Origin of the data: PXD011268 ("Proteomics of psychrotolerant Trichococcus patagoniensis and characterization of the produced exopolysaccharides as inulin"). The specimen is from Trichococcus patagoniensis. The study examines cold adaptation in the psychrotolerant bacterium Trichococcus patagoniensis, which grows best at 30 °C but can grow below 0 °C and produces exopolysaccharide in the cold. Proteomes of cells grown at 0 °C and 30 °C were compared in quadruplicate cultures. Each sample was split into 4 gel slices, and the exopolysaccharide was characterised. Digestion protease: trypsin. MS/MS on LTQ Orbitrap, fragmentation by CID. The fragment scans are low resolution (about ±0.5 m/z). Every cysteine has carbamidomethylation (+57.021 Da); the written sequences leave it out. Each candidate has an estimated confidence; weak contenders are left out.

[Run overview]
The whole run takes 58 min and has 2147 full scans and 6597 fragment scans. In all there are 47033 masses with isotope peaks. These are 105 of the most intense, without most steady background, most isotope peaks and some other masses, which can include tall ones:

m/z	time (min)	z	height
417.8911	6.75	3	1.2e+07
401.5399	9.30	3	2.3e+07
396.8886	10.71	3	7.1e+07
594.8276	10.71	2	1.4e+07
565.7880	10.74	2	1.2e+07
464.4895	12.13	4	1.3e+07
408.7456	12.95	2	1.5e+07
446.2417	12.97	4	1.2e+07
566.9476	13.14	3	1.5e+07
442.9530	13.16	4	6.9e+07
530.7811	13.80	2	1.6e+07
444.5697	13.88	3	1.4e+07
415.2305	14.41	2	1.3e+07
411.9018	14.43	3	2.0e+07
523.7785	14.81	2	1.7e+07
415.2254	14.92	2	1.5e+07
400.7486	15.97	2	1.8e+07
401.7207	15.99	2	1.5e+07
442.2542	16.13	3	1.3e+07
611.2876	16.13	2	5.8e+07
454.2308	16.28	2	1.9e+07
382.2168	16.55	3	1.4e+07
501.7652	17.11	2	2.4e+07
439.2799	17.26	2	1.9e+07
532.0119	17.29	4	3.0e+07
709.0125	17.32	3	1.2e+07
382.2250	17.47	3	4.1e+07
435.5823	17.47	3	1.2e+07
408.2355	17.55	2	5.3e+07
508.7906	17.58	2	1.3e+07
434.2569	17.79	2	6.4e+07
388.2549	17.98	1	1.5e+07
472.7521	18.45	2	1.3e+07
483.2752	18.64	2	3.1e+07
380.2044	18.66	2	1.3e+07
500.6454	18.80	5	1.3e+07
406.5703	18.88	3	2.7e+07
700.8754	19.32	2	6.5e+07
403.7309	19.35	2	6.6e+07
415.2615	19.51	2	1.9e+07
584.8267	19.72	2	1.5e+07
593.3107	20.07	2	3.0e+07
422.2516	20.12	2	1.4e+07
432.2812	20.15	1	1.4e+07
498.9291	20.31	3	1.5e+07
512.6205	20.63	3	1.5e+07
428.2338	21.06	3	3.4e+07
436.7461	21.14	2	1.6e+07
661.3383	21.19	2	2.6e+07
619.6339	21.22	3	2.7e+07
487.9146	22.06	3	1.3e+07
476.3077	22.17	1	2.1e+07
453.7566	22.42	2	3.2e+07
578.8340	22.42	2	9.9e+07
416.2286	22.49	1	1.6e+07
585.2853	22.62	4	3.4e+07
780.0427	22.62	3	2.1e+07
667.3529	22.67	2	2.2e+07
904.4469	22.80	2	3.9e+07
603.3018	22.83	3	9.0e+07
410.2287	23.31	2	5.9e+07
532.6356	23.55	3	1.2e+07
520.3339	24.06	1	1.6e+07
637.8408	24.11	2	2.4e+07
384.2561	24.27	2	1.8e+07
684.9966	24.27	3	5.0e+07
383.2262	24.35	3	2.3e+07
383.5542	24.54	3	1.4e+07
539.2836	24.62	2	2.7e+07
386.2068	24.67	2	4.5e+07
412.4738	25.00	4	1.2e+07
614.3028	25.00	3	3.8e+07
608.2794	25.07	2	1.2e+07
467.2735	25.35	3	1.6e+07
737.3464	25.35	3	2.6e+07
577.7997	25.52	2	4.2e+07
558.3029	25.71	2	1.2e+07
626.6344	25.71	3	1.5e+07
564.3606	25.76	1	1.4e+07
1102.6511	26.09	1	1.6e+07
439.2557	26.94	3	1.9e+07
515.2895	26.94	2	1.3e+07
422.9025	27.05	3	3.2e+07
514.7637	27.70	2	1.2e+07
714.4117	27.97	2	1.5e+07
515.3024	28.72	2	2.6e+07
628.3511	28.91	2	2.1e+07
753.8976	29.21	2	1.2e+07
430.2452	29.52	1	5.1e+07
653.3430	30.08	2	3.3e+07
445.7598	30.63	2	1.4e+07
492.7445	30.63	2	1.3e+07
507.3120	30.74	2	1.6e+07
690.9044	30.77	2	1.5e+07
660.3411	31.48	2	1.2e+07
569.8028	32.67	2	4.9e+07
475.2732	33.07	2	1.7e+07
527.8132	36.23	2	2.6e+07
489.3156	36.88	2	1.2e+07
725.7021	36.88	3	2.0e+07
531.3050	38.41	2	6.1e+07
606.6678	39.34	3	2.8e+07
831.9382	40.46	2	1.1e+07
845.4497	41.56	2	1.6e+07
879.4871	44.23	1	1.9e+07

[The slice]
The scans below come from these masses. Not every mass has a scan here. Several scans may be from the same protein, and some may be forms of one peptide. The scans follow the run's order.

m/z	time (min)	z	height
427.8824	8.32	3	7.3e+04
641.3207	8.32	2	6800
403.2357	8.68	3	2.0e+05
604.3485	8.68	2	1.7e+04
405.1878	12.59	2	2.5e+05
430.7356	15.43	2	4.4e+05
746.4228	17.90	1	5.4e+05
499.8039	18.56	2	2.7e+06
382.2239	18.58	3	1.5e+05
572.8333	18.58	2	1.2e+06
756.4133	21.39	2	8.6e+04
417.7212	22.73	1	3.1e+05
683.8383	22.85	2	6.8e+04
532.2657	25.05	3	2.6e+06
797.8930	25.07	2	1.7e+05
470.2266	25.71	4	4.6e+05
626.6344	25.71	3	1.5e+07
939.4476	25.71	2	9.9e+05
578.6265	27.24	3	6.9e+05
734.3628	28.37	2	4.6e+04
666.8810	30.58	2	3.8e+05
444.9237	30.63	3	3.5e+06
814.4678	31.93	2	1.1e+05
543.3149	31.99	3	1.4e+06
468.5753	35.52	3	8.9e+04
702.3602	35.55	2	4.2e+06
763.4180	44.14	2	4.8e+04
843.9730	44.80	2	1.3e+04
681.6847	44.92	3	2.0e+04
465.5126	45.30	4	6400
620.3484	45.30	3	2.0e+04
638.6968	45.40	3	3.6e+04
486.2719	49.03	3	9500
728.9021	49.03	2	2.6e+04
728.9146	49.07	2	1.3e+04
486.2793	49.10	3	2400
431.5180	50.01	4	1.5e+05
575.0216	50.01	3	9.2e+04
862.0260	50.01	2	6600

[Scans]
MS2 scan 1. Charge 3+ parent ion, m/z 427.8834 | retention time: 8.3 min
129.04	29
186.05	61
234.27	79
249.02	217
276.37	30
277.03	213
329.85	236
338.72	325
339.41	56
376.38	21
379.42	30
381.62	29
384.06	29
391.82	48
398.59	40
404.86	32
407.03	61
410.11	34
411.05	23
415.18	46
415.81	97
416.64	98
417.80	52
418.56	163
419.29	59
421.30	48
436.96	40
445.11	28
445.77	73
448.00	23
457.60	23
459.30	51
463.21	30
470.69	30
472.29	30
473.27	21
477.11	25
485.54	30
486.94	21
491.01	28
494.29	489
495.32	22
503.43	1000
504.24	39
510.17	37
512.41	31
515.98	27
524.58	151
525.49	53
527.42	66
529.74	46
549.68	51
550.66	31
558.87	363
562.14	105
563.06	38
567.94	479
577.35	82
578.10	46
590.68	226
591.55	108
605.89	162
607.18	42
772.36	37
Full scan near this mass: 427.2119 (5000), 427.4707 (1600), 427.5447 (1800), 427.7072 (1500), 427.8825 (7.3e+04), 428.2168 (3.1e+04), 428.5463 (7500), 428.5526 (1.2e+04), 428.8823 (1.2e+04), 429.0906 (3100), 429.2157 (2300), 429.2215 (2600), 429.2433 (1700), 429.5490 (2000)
Assignments:
338.72,y6++
503.43,y9++ +DVD
567.94,y10++ +E
277.03,b2+ +FE
524.58,b9++
494.29,y9-H2O++
249.02,a2+
329.85,y6-H2O++ or y9-H2O+++
Candidate sequences: {"FEDVDGKKESK": "98%"}
Protein: Phosphoglycerate kinase (pgk, A0A2T5IN96)

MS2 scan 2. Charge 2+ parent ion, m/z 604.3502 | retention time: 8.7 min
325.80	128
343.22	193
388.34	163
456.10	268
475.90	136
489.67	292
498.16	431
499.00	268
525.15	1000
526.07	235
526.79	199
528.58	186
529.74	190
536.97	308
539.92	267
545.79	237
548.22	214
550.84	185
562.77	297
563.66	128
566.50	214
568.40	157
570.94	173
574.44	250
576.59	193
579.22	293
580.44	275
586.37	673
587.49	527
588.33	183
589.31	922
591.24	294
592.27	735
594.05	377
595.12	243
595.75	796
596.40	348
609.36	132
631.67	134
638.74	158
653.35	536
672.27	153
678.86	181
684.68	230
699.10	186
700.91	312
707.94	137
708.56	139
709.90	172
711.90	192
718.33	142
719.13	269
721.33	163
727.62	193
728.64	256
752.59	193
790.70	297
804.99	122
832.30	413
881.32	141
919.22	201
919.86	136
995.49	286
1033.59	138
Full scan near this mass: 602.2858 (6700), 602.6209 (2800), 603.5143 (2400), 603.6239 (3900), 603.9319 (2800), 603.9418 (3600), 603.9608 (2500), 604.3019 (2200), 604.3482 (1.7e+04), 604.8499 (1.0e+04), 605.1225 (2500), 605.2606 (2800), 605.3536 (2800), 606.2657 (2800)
Assignments:
388.34,y3+ +VNR
525.15,y4+ +H
653.35,y5+ +K
881.32,y7+ +EV
995.49,y8+ +N
498.16,y8++
456.10,b4+
1033.59,b9+
526.07,y4+ isotope
Candidate sequences: {"IVNEVKHVNR": "99%"}
Protein: GMP synthase [glutamine-hydrolyzing] (guaA, A0A2T5IMV0)

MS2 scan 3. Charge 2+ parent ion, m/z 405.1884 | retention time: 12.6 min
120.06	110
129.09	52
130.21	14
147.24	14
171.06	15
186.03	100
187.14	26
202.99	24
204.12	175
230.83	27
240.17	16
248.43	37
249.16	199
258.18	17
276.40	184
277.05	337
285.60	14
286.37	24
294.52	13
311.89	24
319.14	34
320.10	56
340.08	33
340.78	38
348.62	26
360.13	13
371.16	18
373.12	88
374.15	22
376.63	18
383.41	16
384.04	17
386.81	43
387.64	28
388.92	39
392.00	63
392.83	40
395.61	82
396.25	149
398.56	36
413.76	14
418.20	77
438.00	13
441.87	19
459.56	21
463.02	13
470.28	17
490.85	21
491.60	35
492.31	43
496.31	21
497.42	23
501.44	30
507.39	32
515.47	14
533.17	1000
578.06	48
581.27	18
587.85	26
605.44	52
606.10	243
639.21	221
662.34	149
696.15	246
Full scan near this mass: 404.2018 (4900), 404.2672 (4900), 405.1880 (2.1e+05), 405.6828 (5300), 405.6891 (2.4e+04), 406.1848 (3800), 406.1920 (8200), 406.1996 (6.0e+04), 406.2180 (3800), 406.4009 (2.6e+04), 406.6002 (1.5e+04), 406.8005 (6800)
Assignments:
204.12,y2+ +GK
319.14,y3+ +D
418.20,y4+ +V
533.17,y5+ +D
662.34,y6+ +E
277.05,b2+ +FE
392.00,b3+ +D
606.10,b5+ +VD
129.09,y1-H2O+
186.03,y2-H2O+
249.16,a2+
396.25,precursor-H2O++
Candidate sequences: {"FEDVDGK": "99%"}
Protein: Phosphoglycerate kinase (pgk, A0A2T5IN96)

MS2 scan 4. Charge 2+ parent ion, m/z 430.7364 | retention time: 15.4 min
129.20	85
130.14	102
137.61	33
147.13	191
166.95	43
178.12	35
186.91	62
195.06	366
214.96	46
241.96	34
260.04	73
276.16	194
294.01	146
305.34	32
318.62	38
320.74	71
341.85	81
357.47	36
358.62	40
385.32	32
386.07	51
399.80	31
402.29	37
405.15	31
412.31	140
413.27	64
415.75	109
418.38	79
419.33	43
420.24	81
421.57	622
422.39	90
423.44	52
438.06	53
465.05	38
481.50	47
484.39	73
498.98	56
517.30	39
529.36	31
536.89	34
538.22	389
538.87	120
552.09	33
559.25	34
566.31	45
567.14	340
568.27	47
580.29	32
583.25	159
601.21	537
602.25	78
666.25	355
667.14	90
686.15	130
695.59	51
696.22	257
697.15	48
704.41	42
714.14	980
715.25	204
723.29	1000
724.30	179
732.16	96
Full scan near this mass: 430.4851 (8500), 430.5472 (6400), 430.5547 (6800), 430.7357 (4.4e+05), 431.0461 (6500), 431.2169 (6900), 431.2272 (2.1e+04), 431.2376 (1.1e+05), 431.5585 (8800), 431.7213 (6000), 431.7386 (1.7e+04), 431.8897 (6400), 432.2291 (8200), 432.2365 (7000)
Assignments:
147.13,y1+ +K
260.04,y2+ +L
567.14,y5+ +GSY
666.25,y6+ +V
723.29,y7+ +G
195.06,b2+ +HG
294.01,b3+ +V
438.06,b5+ +GS
601.21,b6+ +Y
714.14,b7+ +L
405.15,y3-H2O+
276.16,b3-H2O+
420.24,b5-H2O+
583.25,b6-H2O+
696.22,b7-H2O+
166.95,a2+
421.57,precursor-H2O++
568.27,y5+ isotope
602.25,b6+ isotope
667.14,y6+ isotope
697.15,b7-H2O+ isotope
715.25,b7+ isotope
724.30,y7+ isotope
Candidate sequences: {"HGVGSYLK": "99%"}
Protein: Amidohydrolase (C8U37_10158, A0A2T5IQY2)

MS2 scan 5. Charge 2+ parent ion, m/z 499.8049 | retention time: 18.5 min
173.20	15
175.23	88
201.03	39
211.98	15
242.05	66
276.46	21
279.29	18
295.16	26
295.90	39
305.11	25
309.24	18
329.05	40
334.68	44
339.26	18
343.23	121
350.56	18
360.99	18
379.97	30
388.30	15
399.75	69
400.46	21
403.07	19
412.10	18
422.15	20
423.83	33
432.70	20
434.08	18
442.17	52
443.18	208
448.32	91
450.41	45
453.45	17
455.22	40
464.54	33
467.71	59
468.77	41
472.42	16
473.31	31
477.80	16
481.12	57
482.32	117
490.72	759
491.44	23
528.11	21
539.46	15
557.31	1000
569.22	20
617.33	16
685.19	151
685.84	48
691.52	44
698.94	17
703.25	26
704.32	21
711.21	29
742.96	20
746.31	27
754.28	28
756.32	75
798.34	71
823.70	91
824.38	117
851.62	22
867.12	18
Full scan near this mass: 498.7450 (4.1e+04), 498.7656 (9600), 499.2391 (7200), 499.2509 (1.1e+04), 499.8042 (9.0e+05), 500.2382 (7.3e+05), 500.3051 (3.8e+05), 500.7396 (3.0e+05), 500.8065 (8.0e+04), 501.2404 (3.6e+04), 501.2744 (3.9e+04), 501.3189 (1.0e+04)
Assignments:
175.23,y1+ +R
557.31,y5+
685.19,y6+ +K
343.23,y6++
798.34,y7+ +L
399.75,y7++
201.03,b2+ +LS
824.38,b8+
443.18,y8++ or y4-NH3+
490.72,precursor-H2O++
Candidate sequences: {"LSLKPVADR": "99%"}
Protein: Phosphoglycerate kinase (pgk, A0A2T5IN96)

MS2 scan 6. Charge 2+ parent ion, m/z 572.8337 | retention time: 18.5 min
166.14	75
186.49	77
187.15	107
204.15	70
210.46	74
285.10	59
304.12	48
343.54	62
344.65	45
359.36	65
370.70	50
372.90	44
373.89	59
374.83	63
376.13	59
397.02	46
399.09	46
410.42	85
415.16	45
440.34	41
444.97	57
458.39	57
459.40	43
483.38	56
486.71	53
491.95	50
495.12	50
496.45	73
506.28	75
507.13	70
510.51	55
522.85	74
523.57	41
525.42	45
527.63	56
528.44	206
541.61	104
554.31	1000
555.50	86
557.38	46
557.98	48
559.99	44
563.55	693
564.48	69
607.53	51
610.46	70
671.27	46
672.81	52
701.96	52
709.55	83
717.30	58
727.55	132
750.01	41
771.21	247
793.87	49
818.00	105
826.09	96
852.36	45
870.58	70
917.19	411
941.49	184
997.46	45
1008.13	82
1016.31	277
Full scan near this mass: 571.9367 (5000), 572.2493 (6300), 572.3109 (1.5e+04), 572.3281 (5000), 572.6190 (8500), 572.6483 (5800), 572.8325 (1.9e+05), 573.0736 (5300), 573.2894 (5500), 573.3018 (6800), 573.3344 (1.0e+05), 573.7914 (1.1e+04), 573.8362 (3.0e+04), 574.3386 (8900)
Assignments:
373.89,y4+
717.30,y7+ +DLD
818.00,y8+ +T
917.19,y9+ +V
1016.31,y10+ +V
771.21,b7+
941.49,b9+ +VA
852.36,b8-H2O+
563.55,precursor-H2O++
Candidate sequences: {"KVVTDLDVAGK": "99%"}
Protein: Phosphoglycerate kinase (pgk, A0A2T5IN96)

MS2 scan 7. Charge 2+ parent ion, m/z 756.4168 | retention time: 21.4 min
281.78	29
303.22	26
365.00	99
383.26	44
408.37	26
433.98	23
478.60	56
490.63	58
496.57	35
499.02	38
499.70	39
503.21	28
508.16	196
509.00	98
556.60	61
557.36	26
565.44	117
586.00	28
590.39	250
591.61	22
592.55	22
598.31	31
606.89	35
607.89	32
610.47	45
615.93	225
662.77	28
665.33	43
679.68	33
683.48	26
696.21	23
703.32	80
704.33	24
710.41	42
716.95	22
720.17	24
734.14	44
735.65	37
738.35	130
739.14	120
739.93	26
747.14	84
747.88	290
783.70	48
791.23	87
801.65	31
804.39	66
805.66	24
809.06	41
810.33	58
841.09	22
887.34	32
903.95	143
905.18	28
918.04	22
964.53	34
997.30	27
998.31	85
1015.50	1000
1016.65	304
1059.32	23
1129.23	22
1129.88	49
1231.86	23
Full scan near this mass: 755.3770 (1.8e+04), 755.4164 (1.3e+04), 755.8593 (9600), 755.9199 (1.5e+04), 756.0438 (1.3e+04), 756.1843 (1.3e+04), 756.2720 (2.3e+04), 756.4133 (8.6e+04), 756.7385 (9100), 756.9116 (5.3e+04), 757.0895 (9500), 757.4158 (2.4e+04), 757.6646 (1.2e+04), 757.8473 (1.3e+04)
Assignments:
303.22,y2+ +KR
503.21,y4+ +SI
590.39,y5+ +S
703.32,y6+ +I
804.39,y7+ +T
1015.50,y9+ +PN
508.16,y9++
565.44,y10++ +N
615.93,y11++ +T
383.26,b4+
365.00,b4-H2O+
791.23,b8-H2O+
747.14,precursor-H2O++
704.33,y6+ isotope
1016.65,y9+ isotope
Candidate sequences: {"[Gln->pyro-Glu]-QAVTNPNTISSIKR": "99%"}
Protein: Chaperone protein DnaK (dnaK, A0A2T5ILN3)

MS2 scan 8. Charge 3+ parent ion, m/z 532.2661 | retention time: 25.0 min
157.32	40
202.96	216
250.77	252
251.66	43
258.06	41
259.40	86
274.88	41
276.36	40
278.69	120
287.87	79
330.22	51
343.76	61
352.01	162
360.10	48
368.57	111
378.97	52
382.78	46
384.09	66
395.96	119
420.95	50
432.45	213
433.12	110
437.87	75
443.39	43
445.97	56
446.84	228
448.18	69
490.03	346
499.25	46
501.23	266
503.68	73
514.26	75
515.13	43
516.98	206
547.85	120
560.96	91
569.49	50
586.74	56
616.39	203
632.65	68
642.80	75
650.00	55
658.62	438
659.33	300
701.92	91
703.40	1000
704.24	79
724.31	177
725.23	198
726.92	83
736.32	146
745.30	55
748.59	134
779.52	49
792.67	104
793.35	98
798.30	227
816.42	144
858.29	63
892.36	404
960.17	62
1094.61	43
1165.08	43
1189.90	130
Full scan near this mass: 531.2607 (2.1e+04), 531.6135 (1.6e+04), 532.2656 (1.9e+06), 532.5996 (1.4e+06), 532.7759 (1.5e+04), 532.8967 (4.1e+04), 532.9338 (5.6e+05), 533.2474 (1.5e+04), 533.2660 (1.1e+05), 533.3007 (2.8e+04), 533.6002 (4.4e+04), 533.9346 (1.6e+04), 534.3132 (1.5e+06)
Assignments:
202.96,y3++ +EQK
501.23,y4+ +P
616.39,y5+ +D
703.40,y6+ +S
658.62,y12++
724.31,y13++ +M
736.32,b6+
368.57,b6++
793.35,b7+ +G
892.36,b8+ +V
446.84,b8++
490.03,b9++ +S
1094.61,b10+ +D
547.85,b10++
725.23,b13++ +PEQ
258.06,y2-NH3+
437.87,b8-H2O++
704.24,y6+ isotope
Candidate sequences: {"FMDKLTGVSDPEQK": "99%"}
Protein: GMP synthase [glutamine-hydrolyzing] (guaA, A0A2T5IMV0)

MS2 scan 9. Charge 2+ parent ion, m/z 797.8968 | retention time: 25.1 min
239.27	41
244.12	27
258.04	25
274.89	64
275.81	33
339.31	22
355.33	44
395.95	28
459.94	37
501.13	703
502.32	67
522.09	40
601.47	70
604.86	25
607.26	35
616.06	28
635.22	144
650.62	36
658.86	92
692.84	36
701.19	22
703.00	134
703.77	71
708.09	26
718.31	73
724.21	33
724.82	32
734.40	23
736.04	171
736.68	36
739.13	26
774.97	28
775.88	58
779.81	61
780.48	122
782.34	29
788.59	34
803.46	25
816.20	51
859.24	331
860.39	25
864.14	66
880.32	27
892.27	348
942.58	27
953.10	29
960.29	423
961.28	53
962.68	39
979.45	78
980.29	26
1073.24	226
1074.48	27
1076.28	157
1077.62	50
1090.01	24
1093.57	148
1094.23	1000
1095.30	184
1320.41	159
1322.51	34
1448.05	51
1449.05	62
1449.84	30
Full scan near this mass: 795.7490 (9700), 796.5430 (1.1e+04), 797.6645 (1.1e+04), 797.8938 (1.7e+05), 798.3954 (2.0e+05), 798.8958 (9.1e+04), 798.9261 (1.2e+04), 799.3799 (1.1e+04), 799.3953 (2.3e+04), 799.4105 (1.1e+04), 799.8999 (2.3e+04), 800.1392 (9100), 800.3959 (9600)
The same neutral mass as scan 8, in a different charge state and at about the same time. Shared peaks include scan 8's b6+, b8+, b10+, y4+, y5+, y6+, y12++ and y13++.
Assignments:
274.89,y2+ +QK
501.13,y4+ +PE
616.06,y5+ +D
703.00,y6+ +S
859.24,y8+ +GV
960.29,y9+ +T
1073.24,y10+ +L
658.86,y12++ +DK
724.21,y13++ +M
522.09,b4+
635.22,b5+ +L
736.04,b6+ +T
892.27,b8+ +GV
979.45,b9+ +S
1094.23,b10+ +D
1320.41,b12+ +PE
258.04,y2-NH3+
718.31,b6-H2O+
1076.28,b10-H2O+
607.26,a5+
708.09,a6+
502.32,y4+ isotope
860.39,y8+ isotope
980.29,b9+ isotope
1095.30,b10+ isotope
Candidate sequences: {"FMDKLTGVSDPEQK": "99%"}
Protein: GMP synthase [glutamine-hydrolyzing] (guaA, A0A2T5IMV0)

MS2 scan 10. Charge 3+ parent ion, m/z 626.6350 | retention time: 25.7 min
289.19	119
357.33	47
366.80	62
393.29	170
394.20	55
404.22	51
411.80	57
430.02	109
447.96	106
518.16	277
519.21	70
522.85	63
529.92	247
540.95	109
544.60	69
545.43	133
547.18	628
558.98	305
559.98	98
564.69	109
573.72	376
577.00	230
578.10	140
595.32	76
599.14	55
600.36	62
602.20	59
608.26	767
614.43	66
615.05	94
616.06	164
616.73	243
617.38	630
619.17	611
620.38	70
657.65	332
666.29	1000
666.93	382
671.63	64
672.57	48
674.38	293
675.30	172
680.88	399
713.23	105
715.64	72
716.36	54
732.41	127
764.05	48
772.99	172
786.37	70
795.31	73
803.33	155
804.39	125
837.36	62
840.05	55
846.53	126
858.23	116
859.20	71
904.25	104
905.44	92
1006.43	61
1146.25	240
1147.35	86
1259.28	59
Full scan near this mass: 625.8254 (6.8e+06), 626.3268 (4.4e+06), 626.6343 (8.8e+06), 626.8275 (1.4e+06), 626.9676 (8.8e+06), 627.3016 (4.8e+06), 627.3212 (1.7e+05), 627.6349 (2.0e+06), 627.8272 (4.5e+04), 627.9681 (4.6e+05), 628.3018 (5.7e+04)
Assignments:
289.19,y2+ +NR
404.22,y3+ +D
518.16,y4+ +N
619.17,y5+ +T
732.41,y6+ +I
366.80,y6++
803.33,y7+ +A
666.29,y12++
772.99,y14++ +NV
846.53,y15++ +F
904.25,y16++ +D
547.18,b5+
573.72,b11++
680.88,b13++ +IT
795.31,b15++ +ND
602.20,y5-NH3+
837.36,y15-H2O++
430.02,b4-H2O+
564.69,b11-H2O++ or y15+++
Candidate sequences: {"ADFNVPMKDGAITNDNR": "99%"}
Protein: Phosphoglycerate kinase (pgk, A0A2T5IN96)

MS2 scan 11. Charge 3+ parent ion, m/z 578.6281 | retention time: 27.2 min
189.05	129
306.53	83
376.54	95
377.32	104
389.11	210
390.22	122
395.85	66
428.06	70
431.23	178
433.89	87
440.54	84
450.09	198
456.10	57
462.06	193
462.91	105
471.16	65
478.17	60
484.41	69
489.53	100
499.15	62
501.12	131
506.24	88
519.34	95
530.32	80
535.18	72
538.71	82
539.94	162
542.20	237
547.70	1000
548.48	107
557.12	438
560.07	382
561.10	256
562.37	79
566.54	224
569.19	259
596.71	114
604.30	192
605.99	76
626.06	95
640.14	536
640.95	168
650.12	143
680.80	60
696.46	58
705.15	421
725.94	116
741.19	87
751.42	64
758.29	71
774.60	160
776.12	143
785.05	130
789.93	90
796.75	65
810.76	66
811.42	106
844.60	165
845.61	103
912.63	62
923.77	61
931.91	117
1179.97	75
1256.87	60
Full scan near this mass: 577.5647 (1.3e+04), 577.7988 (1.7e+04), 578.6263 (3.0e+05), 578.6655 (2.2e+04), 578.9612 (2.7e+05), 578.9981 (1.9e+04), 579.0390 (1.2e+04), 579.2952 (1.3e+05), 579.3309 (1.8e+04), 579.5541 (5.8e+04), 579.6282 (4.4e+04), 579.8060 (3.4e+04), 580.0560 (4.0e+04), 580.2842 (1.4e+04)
Assignments:
542.20,y4+
705.15,y5+ +Y
776.12,y6+ +A
462.06,y7++ +M[Oxidation]
519.34,y9++ +GG
547.70,y10++ +G
604.30,y11++ +I
774.60,y14++ +KVL
640.14,b6+
811.42,b9+ +GGG
596.71,b12++ +M[Oxidation]AY
758.29,y6-H2O+
538.71,y10-H2O++
506.24,b11-H2O++
499.15,a5+
640.95,b6+ isotope
Candidate sequences: {"ADKVLIGGGM[Oxidation]AYTFM[Oxidation]K": "99%"}
Protein: Phosphoglycerate kinase (pgk, A0A2T5IN96)

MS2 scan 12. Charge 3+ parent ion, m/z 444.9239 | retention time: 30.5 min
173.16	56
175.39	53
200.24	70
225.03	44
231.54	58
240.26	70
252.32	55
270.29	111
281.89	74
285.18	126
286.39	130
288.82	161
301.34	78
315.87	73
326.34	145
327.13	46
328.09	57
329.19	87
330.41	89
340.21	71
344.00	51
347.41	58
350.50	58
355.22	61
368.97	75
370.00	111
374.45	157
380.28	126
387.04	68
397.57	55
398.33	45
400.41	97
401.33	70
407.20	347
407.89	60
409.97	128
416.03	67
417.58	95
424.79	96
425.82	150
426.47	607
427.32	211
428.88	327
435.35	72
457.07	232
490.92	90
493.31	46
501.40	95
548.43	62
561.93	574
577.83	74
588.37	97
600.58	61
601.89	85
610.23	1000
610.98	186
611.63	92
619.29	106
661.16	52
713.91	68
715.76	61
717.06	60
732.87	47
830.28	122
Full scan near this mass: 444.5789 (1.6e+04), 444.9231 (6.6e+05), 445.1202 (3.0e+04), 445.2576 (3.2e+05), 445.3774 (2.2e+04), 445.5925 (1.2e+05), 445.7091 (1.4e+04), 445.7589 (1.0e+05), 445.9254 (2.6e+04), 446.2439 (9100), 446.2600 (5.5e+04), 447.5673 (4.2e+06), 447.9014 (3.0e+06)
Assignments:
561.93,y9++
610.23,y10++ +P
830.28,b7+ or y7+
Candidate sequences: {"IPYEVLDKISR": "98%"}
Protein: GMP synthase [glutamine-hydrolyzing] (guaA, A0A2T5IMV0)

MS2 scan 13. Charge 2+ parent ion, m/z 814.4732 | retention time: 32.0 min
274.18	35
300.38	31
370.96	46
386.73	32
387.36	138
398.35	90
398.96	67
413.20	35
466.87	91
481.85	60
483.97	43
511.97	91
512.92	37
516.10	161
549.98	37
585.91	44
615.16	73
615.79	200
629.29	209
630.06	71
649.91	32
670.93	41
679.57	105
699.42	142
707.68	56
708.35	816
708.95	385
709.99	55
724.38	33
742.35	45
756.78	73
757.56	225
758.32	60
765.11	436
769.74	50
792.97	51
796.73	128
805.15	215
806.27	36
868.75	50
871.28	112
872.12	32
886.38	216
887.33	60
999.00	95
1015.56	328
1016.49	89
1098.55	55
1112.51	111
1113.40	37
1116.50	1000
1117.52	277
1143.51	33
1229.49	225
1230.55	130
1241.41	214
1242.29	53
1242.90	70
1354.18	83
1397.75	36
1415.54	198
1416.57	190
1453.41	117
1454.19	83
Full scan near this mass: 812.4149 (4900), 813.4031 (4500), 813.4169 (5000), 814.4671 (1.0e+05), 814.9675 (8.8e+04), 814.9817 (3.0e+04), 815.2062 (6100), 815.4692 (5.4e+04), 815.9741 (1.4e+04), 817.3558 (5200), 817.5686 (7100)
Assignments:
274.18,y2+ +VR
387.36,y3+ +I
516.10,y4+ +E
629.29,y5+ +L
757.56,y6+ +K
886.38,y7+ +E
1015.56,y8+ +E
1116.50,y9+ +T
1229.49,y10+ +I
615.16,y10++
1415.54,y12+ +GE
708.35,y12++
765.11,y13++ +I
398.96,b4+
511.97,b5+ +I
742.35,b7+ +TE
871.28,b8+ +E
1112.51,b10+ +KL
1241.41,b11+ +E
1098.55,y9-H2O+
1397.75,y12-H2O+
699.42,y12-H2O++
724.38,b7-H2O+
370.96,a4+
805.15,precursor-H2O++
512.92,b5+ isotope
872.12,b8+ isotope
887.33,y7+ isotope
1016.49,y8+ isotope
1113.40,b10+ isotope
1117.52,y9+ isotope
1230.55,y10+ isotope
1242.29,b11+ isotope
1416.57,y12+ isotope
Candidate sequences: {"VIGEITEEKLEIVR": "99%"}
Protein: GMP synthase [glutamine-hydrolyzing] (guaA, A0A2T5IMV0)

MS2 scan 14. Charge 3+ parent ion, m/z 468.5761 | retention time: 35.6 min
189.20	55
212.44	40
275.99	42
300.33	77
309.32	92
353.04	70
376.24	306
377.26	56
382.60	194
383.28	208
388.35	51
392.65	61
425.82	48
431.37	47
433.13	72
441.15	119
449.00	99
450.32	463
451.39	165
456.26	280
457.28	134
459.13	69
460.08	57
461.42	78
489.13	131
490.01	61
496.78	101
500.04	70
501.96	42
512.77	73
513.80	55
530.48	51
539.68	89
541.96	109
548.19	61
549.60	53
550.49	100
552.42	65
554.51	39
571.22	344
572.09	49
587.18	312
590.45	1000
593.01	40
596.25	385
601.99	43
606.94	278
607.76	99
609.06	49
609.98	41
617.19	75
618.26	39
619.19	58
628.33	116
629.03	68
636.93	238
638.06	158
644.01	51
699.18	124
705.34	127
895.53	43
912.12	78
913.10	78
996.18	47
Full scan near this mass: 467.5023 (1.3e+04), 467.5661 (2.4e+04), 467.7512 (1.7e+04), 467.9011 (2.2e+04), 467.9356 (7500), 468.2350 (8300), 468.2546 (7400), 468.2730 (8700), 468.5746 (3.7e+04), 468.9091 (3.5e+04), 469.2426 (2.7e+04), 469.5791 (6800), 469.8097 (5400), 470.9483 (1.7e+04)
Assignments:
441.15,y3+ +FM[Oxidation]K
705.34,y5+ +YT
539.68,y10++
596.25,y11++ +I
383.28,b4+
628.33,b7+ +GGM
699.18,b8+ +A
Candidate sequences: {"VLIGGGMAYTFM[Oxidation]K": "99%"}
Protein: Phosphoglycerate kinase (pgk, A0A2T5IN96)

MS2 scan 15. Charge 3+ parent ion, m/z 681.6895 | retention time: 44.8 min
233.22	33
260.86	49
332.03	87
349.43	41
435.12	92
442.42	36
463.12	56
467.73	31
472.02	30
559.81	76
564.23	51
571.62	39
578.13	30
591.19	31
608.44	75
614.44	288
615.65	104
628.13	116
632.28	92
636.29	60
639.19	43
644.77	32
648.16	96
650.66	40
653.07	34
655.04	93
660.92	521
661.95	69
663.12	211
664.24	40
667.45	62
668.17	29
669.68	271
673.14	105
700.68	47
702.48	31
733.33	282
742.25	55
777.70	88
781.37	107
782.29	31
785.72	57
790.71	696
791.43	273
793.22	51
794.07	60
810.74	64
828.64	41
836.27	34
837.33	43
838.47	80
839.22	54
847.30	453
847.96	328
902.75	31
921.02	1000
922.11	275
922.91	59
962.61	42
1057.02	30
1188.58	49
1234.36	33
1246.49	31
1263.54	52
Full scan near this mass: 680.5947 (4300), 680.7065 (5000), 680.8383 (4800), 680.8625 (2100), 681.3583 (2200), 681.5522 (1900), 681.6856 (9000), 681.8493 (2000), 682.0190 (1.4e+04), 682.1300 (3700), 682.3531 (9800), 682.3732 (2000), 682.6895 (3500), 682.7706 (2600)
Assignments:
777.70,y6+
1263.54,y10+
632.28,y10++
733.33,y12++ +TT
790.71,y13++ +D
847.30,y14++ +I
921.02,y15++ +F
614.44,y15+++
332.03,b3-H2O+
435.12,a4+
648.16,y16+++ or y5+
Candidate sequences: {"TTFIDTTPELFEFPKTR": "90%"}
Protein: Pyruvate carboxylase (C8U37_10548, A0A2T5IMW3)

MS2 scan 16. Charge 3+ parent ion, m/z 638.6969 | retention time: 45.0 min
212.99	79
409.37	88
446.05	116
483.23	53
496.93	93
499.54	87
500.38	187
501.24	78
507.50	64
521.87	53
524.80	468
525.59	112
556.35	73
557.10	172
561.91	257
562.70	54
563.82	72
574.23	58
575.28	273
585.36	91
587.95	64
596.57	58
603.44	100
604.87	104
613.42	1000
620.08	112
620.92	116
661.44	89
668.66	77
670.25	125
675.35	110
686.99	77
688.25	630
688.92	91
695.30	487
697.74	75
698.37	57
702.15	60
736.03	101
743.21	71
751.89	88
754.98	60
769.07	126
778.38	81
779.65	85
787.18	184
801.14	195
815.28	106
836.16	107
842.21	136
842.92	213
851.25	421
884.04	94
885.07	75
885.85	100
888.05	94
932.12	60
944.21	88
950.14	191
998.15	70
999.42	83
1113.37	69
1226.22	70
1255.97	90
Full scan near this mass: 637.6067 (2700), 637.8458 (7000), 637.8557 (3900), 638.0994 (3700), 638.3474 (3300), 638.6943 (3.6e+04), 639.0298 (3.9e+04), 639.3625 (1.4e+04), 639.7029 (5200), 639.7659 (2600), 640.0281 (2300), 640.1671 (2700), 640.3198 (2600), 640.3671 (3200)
Assignments:
446.05,y4+
575.28,y5+ +E
688.25,y6+ +I
801.14,y7+ +L
695.30,y12++
751.89,y13++ +L
787.18,y14++ +A
851.25,y15++ +Q
212.99,b2+ +IV
836.16,b8+
1113.37,b10+ +NY
613.42,b11++ +L
778.38,y14-H2O++
604.87,b11-H2O++
661.44,b12-H2O++
557.10,b10++ or y5-H2O+
670.25,b12++ or y6-H2O+
Candidate sequences: {"IVQALPTINYLIENNAK": "99%"}
Protein: Phosphoglycerate kinase (pgk, A0A2T5IN96)

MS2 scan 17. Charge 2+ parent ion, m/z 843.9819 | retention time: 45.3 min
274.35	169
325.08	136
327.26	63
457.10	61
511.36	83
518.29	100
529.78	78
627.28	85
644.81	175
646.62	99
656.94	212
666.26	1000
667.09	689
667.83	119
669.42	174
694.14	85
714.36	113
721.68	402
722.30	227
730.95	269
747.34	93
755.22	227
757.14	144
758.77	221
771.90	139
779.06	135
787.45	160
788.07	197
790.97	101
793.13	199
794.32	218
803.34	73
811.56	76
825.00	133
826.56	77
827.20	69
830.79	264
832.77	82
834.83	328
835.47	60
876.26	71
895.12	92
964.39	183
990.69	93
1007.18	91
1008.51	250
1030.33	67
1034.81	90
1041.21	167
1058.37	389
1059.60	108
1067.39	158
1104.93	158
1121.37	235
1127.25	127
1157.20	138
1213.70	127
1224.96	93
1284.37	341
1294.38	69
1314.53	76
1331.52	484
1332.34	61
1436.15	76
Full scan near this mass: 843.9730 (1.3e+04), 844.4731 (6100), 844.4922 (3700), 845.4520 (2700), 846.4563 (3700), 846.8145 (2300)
Assignments:
793.13,y6+
1007.18,y8+ +TL
1121.37,y9+ +N
1331.52,y11+ +PL
666.26,y11++
730.95,y12++ +E
787.45,y13++ +I
1041.21,b9+
1284.37,b11+ +KD
1314.53,y11-NH3+
721.68,y12-H2O++
876.26,b8-H2O+
834.83,precursor-H2O++
1332.34,y11+ isotope
Candidate sequences: {"LIEPLNTLFKDEVR": "99%"}
Protein: GMP synthase [glutamine-hydrolyzing] (guaA, A0A2T5IMV0)

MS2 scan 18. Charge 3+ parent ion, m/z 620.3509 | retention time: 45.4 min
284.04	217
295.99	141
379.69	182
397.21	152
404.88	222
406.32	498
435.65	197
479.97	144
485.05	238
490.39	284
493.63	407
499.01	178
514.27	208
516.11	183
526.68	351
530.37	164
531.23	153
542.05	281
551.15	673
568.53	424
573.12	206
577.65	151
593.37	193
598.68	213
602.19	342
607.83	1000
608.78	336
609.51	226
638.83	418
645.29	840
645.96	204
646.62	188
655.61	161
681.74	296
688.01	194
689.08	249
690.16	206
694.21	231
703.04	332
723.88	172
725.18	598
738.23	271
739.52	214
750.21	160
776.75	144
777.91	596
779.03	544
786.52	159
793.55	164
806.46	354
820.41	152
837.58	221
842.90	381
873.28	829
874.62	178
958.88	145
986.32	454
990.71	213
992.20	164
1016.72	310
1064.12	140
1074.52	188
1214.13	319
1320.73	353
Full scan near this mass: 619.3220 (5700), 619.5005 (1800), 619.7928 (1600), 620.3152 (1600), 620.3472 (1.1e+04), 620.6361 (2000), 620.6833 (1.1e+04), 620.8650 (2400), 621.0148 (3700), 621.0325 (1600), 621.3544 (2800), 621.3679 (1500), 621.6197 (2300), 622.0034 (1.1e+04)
Assignments:
516.11,y4+
645.29,y5+ +E
379.69,y6++ +I
725.18,y12++
837.58,y14++ +KP
551.15,b10++
607.83,b11++ +I
786.52,b14++ +EDL
842.90,b15++ +I
295.99,b3-H2O+
598.68,b11-H2O++
493.63,y8++ or b9++
873.28,y7+ or b8+
986.32,y8+ or b9+
Candidate sequences: {"GKKPIDAYLDIEDLIR": "99%"}
Protein: Pyruvate carboxylase (C8U37_10548, A0A2T5IMW3)

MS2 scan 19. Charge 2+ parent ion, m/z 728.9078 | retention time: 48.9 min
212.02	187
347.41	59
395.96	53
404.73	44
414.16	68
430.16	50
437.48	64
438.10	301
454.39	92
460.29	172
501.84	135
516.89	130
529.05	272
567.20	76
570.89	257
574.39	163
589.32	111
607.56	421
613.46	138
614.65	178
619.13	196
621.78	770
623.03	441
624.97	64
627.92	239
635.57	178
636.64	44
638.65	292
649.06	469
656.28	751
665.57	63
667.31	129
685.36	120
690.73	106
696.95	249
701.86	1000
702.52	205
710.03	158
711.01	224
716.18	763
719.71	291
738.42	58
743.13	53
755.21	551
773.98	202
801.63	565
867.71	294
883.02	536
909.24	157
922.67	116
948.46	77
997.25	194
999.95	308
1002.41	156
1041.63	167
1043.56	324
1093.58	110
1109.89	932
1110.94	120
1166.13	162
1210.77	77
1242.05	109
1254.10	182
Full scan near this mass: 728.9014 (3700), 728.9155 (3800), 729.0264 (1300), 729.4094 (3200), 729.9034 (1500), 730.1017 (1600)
Assignments:
347.41,y3+ +TVK
460.29,y4+ +L
574.39,y5+ +N
702.52,y6+ +Q
801.63,y7+ +V
1043.56,y9+ +EL
414.16,b4+
656.28,b6+ +EL
755.21,b7+ +V
685.36,y6-NH3+
395.96,b4-H2O+
738.42,b7-NH3+
1093.58,b10-NH3+
719.71,precursor-H2O++
Candidate sequences: {"DALNELVQNLTVK": "99%"}
Protein: Chaperone protein DnaK (dnaK, A0A2T5ILN3)

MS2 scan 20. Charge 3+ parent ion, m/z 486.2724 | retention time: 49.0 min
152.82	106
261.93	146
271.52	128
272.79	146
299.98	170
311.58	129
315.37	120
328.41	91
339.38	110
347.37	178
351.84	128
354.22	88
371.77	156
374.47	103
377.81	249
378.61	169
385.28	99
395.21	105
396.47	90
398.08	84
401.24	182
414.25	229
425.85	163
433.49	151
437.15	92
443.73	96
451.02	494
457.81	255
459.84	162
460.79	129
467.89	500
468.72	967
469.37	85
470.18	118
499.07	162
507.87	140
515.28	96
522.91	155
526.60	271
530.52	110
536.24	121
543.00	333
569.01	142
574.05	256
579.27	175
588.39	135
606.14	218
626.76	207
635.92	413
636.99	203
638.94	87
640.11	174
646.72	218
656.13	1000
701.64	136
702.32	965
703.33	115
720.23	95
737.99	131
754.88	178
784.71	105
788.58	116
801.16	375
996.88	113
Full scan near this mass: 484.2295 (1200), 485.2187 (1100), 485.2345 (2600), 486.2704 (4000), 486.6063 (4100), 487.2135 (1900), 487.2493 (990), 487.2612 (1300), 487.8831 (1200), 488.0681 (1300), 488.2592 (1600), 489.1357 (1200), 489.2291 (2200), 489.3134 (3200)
Same neutral mass as scan 19, at another charge and at about the same time. Recurring here: scan 19's y5+, y6+ and y7+.
Assignments:
574.05,y5+
702.32,y6+ +Q
351.84,y6++
801.16,y7+ +V
401.24,y7++
457.81,y8++ +L
579.27,y10++ +NE
635.92,y11++ +L
299.98,b3+ +DAL
543.00,b5+ +NE
328.41,b6++ +L
499.07,b9++ +VQN
606.14,b11++ +LT
656.13,b6+ or b12++
703.33,y6+ isotope
Candidate sequences: {"DALNELVQNLTVK": "99%"}
Protein: Chaperone protein DnaK (dnaK, A0A2T5ILN3)

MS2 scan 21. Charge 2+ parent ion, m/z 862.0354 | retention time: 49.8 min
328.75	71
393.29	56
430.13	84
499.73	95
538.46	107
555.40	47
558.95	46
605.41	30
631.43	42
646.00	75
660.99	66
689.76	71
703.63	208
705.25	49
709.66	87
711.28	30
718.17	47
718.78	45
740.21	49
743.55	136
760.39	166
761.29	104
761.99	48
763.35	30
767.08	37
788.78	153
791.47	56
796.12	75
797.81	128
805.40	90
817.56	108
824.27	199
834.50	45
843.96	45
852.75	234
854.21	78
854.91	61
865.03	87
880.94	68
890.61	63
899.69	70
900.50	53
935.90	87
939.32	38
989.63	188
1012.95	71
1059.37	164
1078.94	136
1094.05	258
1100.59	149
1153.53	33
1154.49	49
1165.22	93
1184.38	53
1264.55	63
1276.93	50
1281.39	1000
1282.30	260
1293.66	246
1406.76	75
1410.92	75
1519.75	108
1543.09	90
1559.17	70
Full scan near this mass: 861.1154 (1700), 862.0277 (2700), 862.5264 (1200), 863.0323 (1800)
Compared with scan 5, the neutral mass is about 724.46 Da heavier. The peaks in common include scan 5's b8+. Shifted by that mass, divided by the ion's charge: that scan's y5+ to 1281.39 (y12+ here), y6++ to 705.25 (y13++ here), y7++ to 761.99 (y14++ here).
Assignments:
430.13,y4+
743.55,y7+ +LAE
1281.39,y12+
705.25,y13++ +K
761.99,y14++ +L
805.40,y15++ +S
709.66,b7+
824.27,b8+ +D
1293.66,b12+
1406.76,b13+ +L
1519.75,b14+ +L
760.39,b14++
1264.55,y12-NH3+
852.75,precursor-H2O++
1282.30,y12+ isotope
Candidate sequences: {"LSLKPVADRLAELLGK": "99%"}
Protein: Phosphoglycerate kinase (pgk, A0A2T5IN96)

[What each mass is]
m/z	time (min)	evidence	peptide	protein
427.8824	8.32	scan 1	FEDVDGKKESK	pgk
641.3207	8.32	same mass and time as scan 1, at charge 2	FEDVDGKKESK	pgk
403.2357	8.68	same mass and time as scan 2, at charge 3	IVNEVKHVNR	guaA
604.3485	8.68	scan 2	IVNEVKHVNR	guaA
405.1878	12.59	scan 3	FEDVDGK	pgk
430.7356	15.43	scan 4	HGVGSYLK	Amidohydrolase (A0A2T5IQY2)
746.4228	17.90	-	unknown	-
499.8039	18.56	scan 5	LSLKPVADR	pgk
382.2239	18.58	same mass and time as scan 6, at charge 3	KVVTDLDVAGK	pgk
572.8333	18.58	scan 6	KVVTDLDVAGK	pgk
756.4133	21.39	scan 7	[Gln->pyro-Glu]-QAVTNPNTISSIKR	dnaK
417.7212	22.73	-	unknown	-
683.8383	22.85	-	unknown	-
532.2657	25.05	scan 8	FMDKLTGVSDPEQK	guaA
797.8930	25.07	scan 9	FMDKLTGVSDPEQK	guaA
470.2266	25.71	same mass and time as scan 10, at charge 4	ADFNVPMKDGAITNDNR	pgk
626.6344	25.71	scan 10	ADFNVPMKDGAITNDNR	pgk
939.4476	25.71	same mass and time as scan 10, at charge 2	ADFNVPMKDGAITNDNR	pgk
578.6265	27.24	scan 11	ADKVLIGGGM[Oxidation]AYTFM[Oxidation]K	pgk
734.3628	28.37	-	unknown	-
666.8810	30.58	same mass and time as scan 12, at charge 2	IPYEVLDKISR	guaA
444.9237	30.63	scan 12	IPYEVLDKISR	guaA
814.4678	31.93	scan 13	VIGEITEEKLEIVR	guaA
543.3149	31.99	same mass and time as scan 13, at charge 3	VIGEITEEKLEIVR	guaA
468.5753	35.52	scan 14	VLIGGGMAYTFM[Oxidation]K	pgk
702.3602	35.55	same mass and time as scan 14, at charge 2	VLIGGGMAYTFM[Oxidation]K	pgk
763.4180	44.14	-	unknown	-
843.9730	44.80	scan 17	LIEPLNTLFKDEVR	guaA
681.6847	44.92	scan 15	TTFIDTTPELFEFPKTR	Pyruvate carboxylase (A0A2T5IMW3)
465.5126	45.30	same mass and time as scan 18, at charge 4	GKKPIDAYLDIEDLIR	Pyruvate carboxylase (A0A2T5IMW3)
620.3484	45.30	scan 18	GKKPIDAYLDIEDLIR	Pyruvate carboxylase (A0A2T5IMW3)
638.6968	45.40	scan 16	IVQALPTINYLIENNAK	pgk
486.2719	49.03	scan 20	DALNELVQNLTVK	dnaK
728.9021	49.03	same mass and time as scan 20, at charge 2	DALNELVQNLTVK	dnaK
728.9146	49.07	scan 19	DALNELVQNLTVK	dnaK
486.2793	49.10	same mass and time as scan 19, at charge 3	DALNELVQNLTVK	dnaK
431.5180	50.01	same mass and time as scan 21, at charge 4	LSLKPVADRLAELLGK	pgk
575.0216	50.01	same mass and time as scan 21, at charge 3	LSLKPVADRLAELLGK	pgk
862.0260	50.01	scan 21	LSLKPVADRLAELLGK	pgk

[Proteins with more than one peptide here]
- Scans 1, 3, 5, 6, 10, 11, 14, 16 and 21: 9 peptides of Phosphoglycerate kinase (pgk, A0A2T5IN96). These scans cover residues 4-14, 20-53, 72-87, 120-130 and 217-232 of its 396 residues.
- Scans 2, 8, 9, 12, 13 and 17: 5 peptides of GMP synthase [glutamine-hydrolyzing] (guaA, A0A2T5IMV0). These scans cover residues 289-302, 364-377, 404-417, 480-490 and 492-501 of its 517 residues.
- Scans 7, 19 and 20: 2 peptides of Chaperone protein DnaK (dnaK, A0A2T5ILN3). These scans cover residues 56-69 and 560-572 of its 606 residues.
- Scans 15 and 18: 2 peptides of Pyruvate carboxylase (C8U37_10548, A0A2T5IMW3). These scans cover residues 53-68 and 443-459 of its 1143 residues.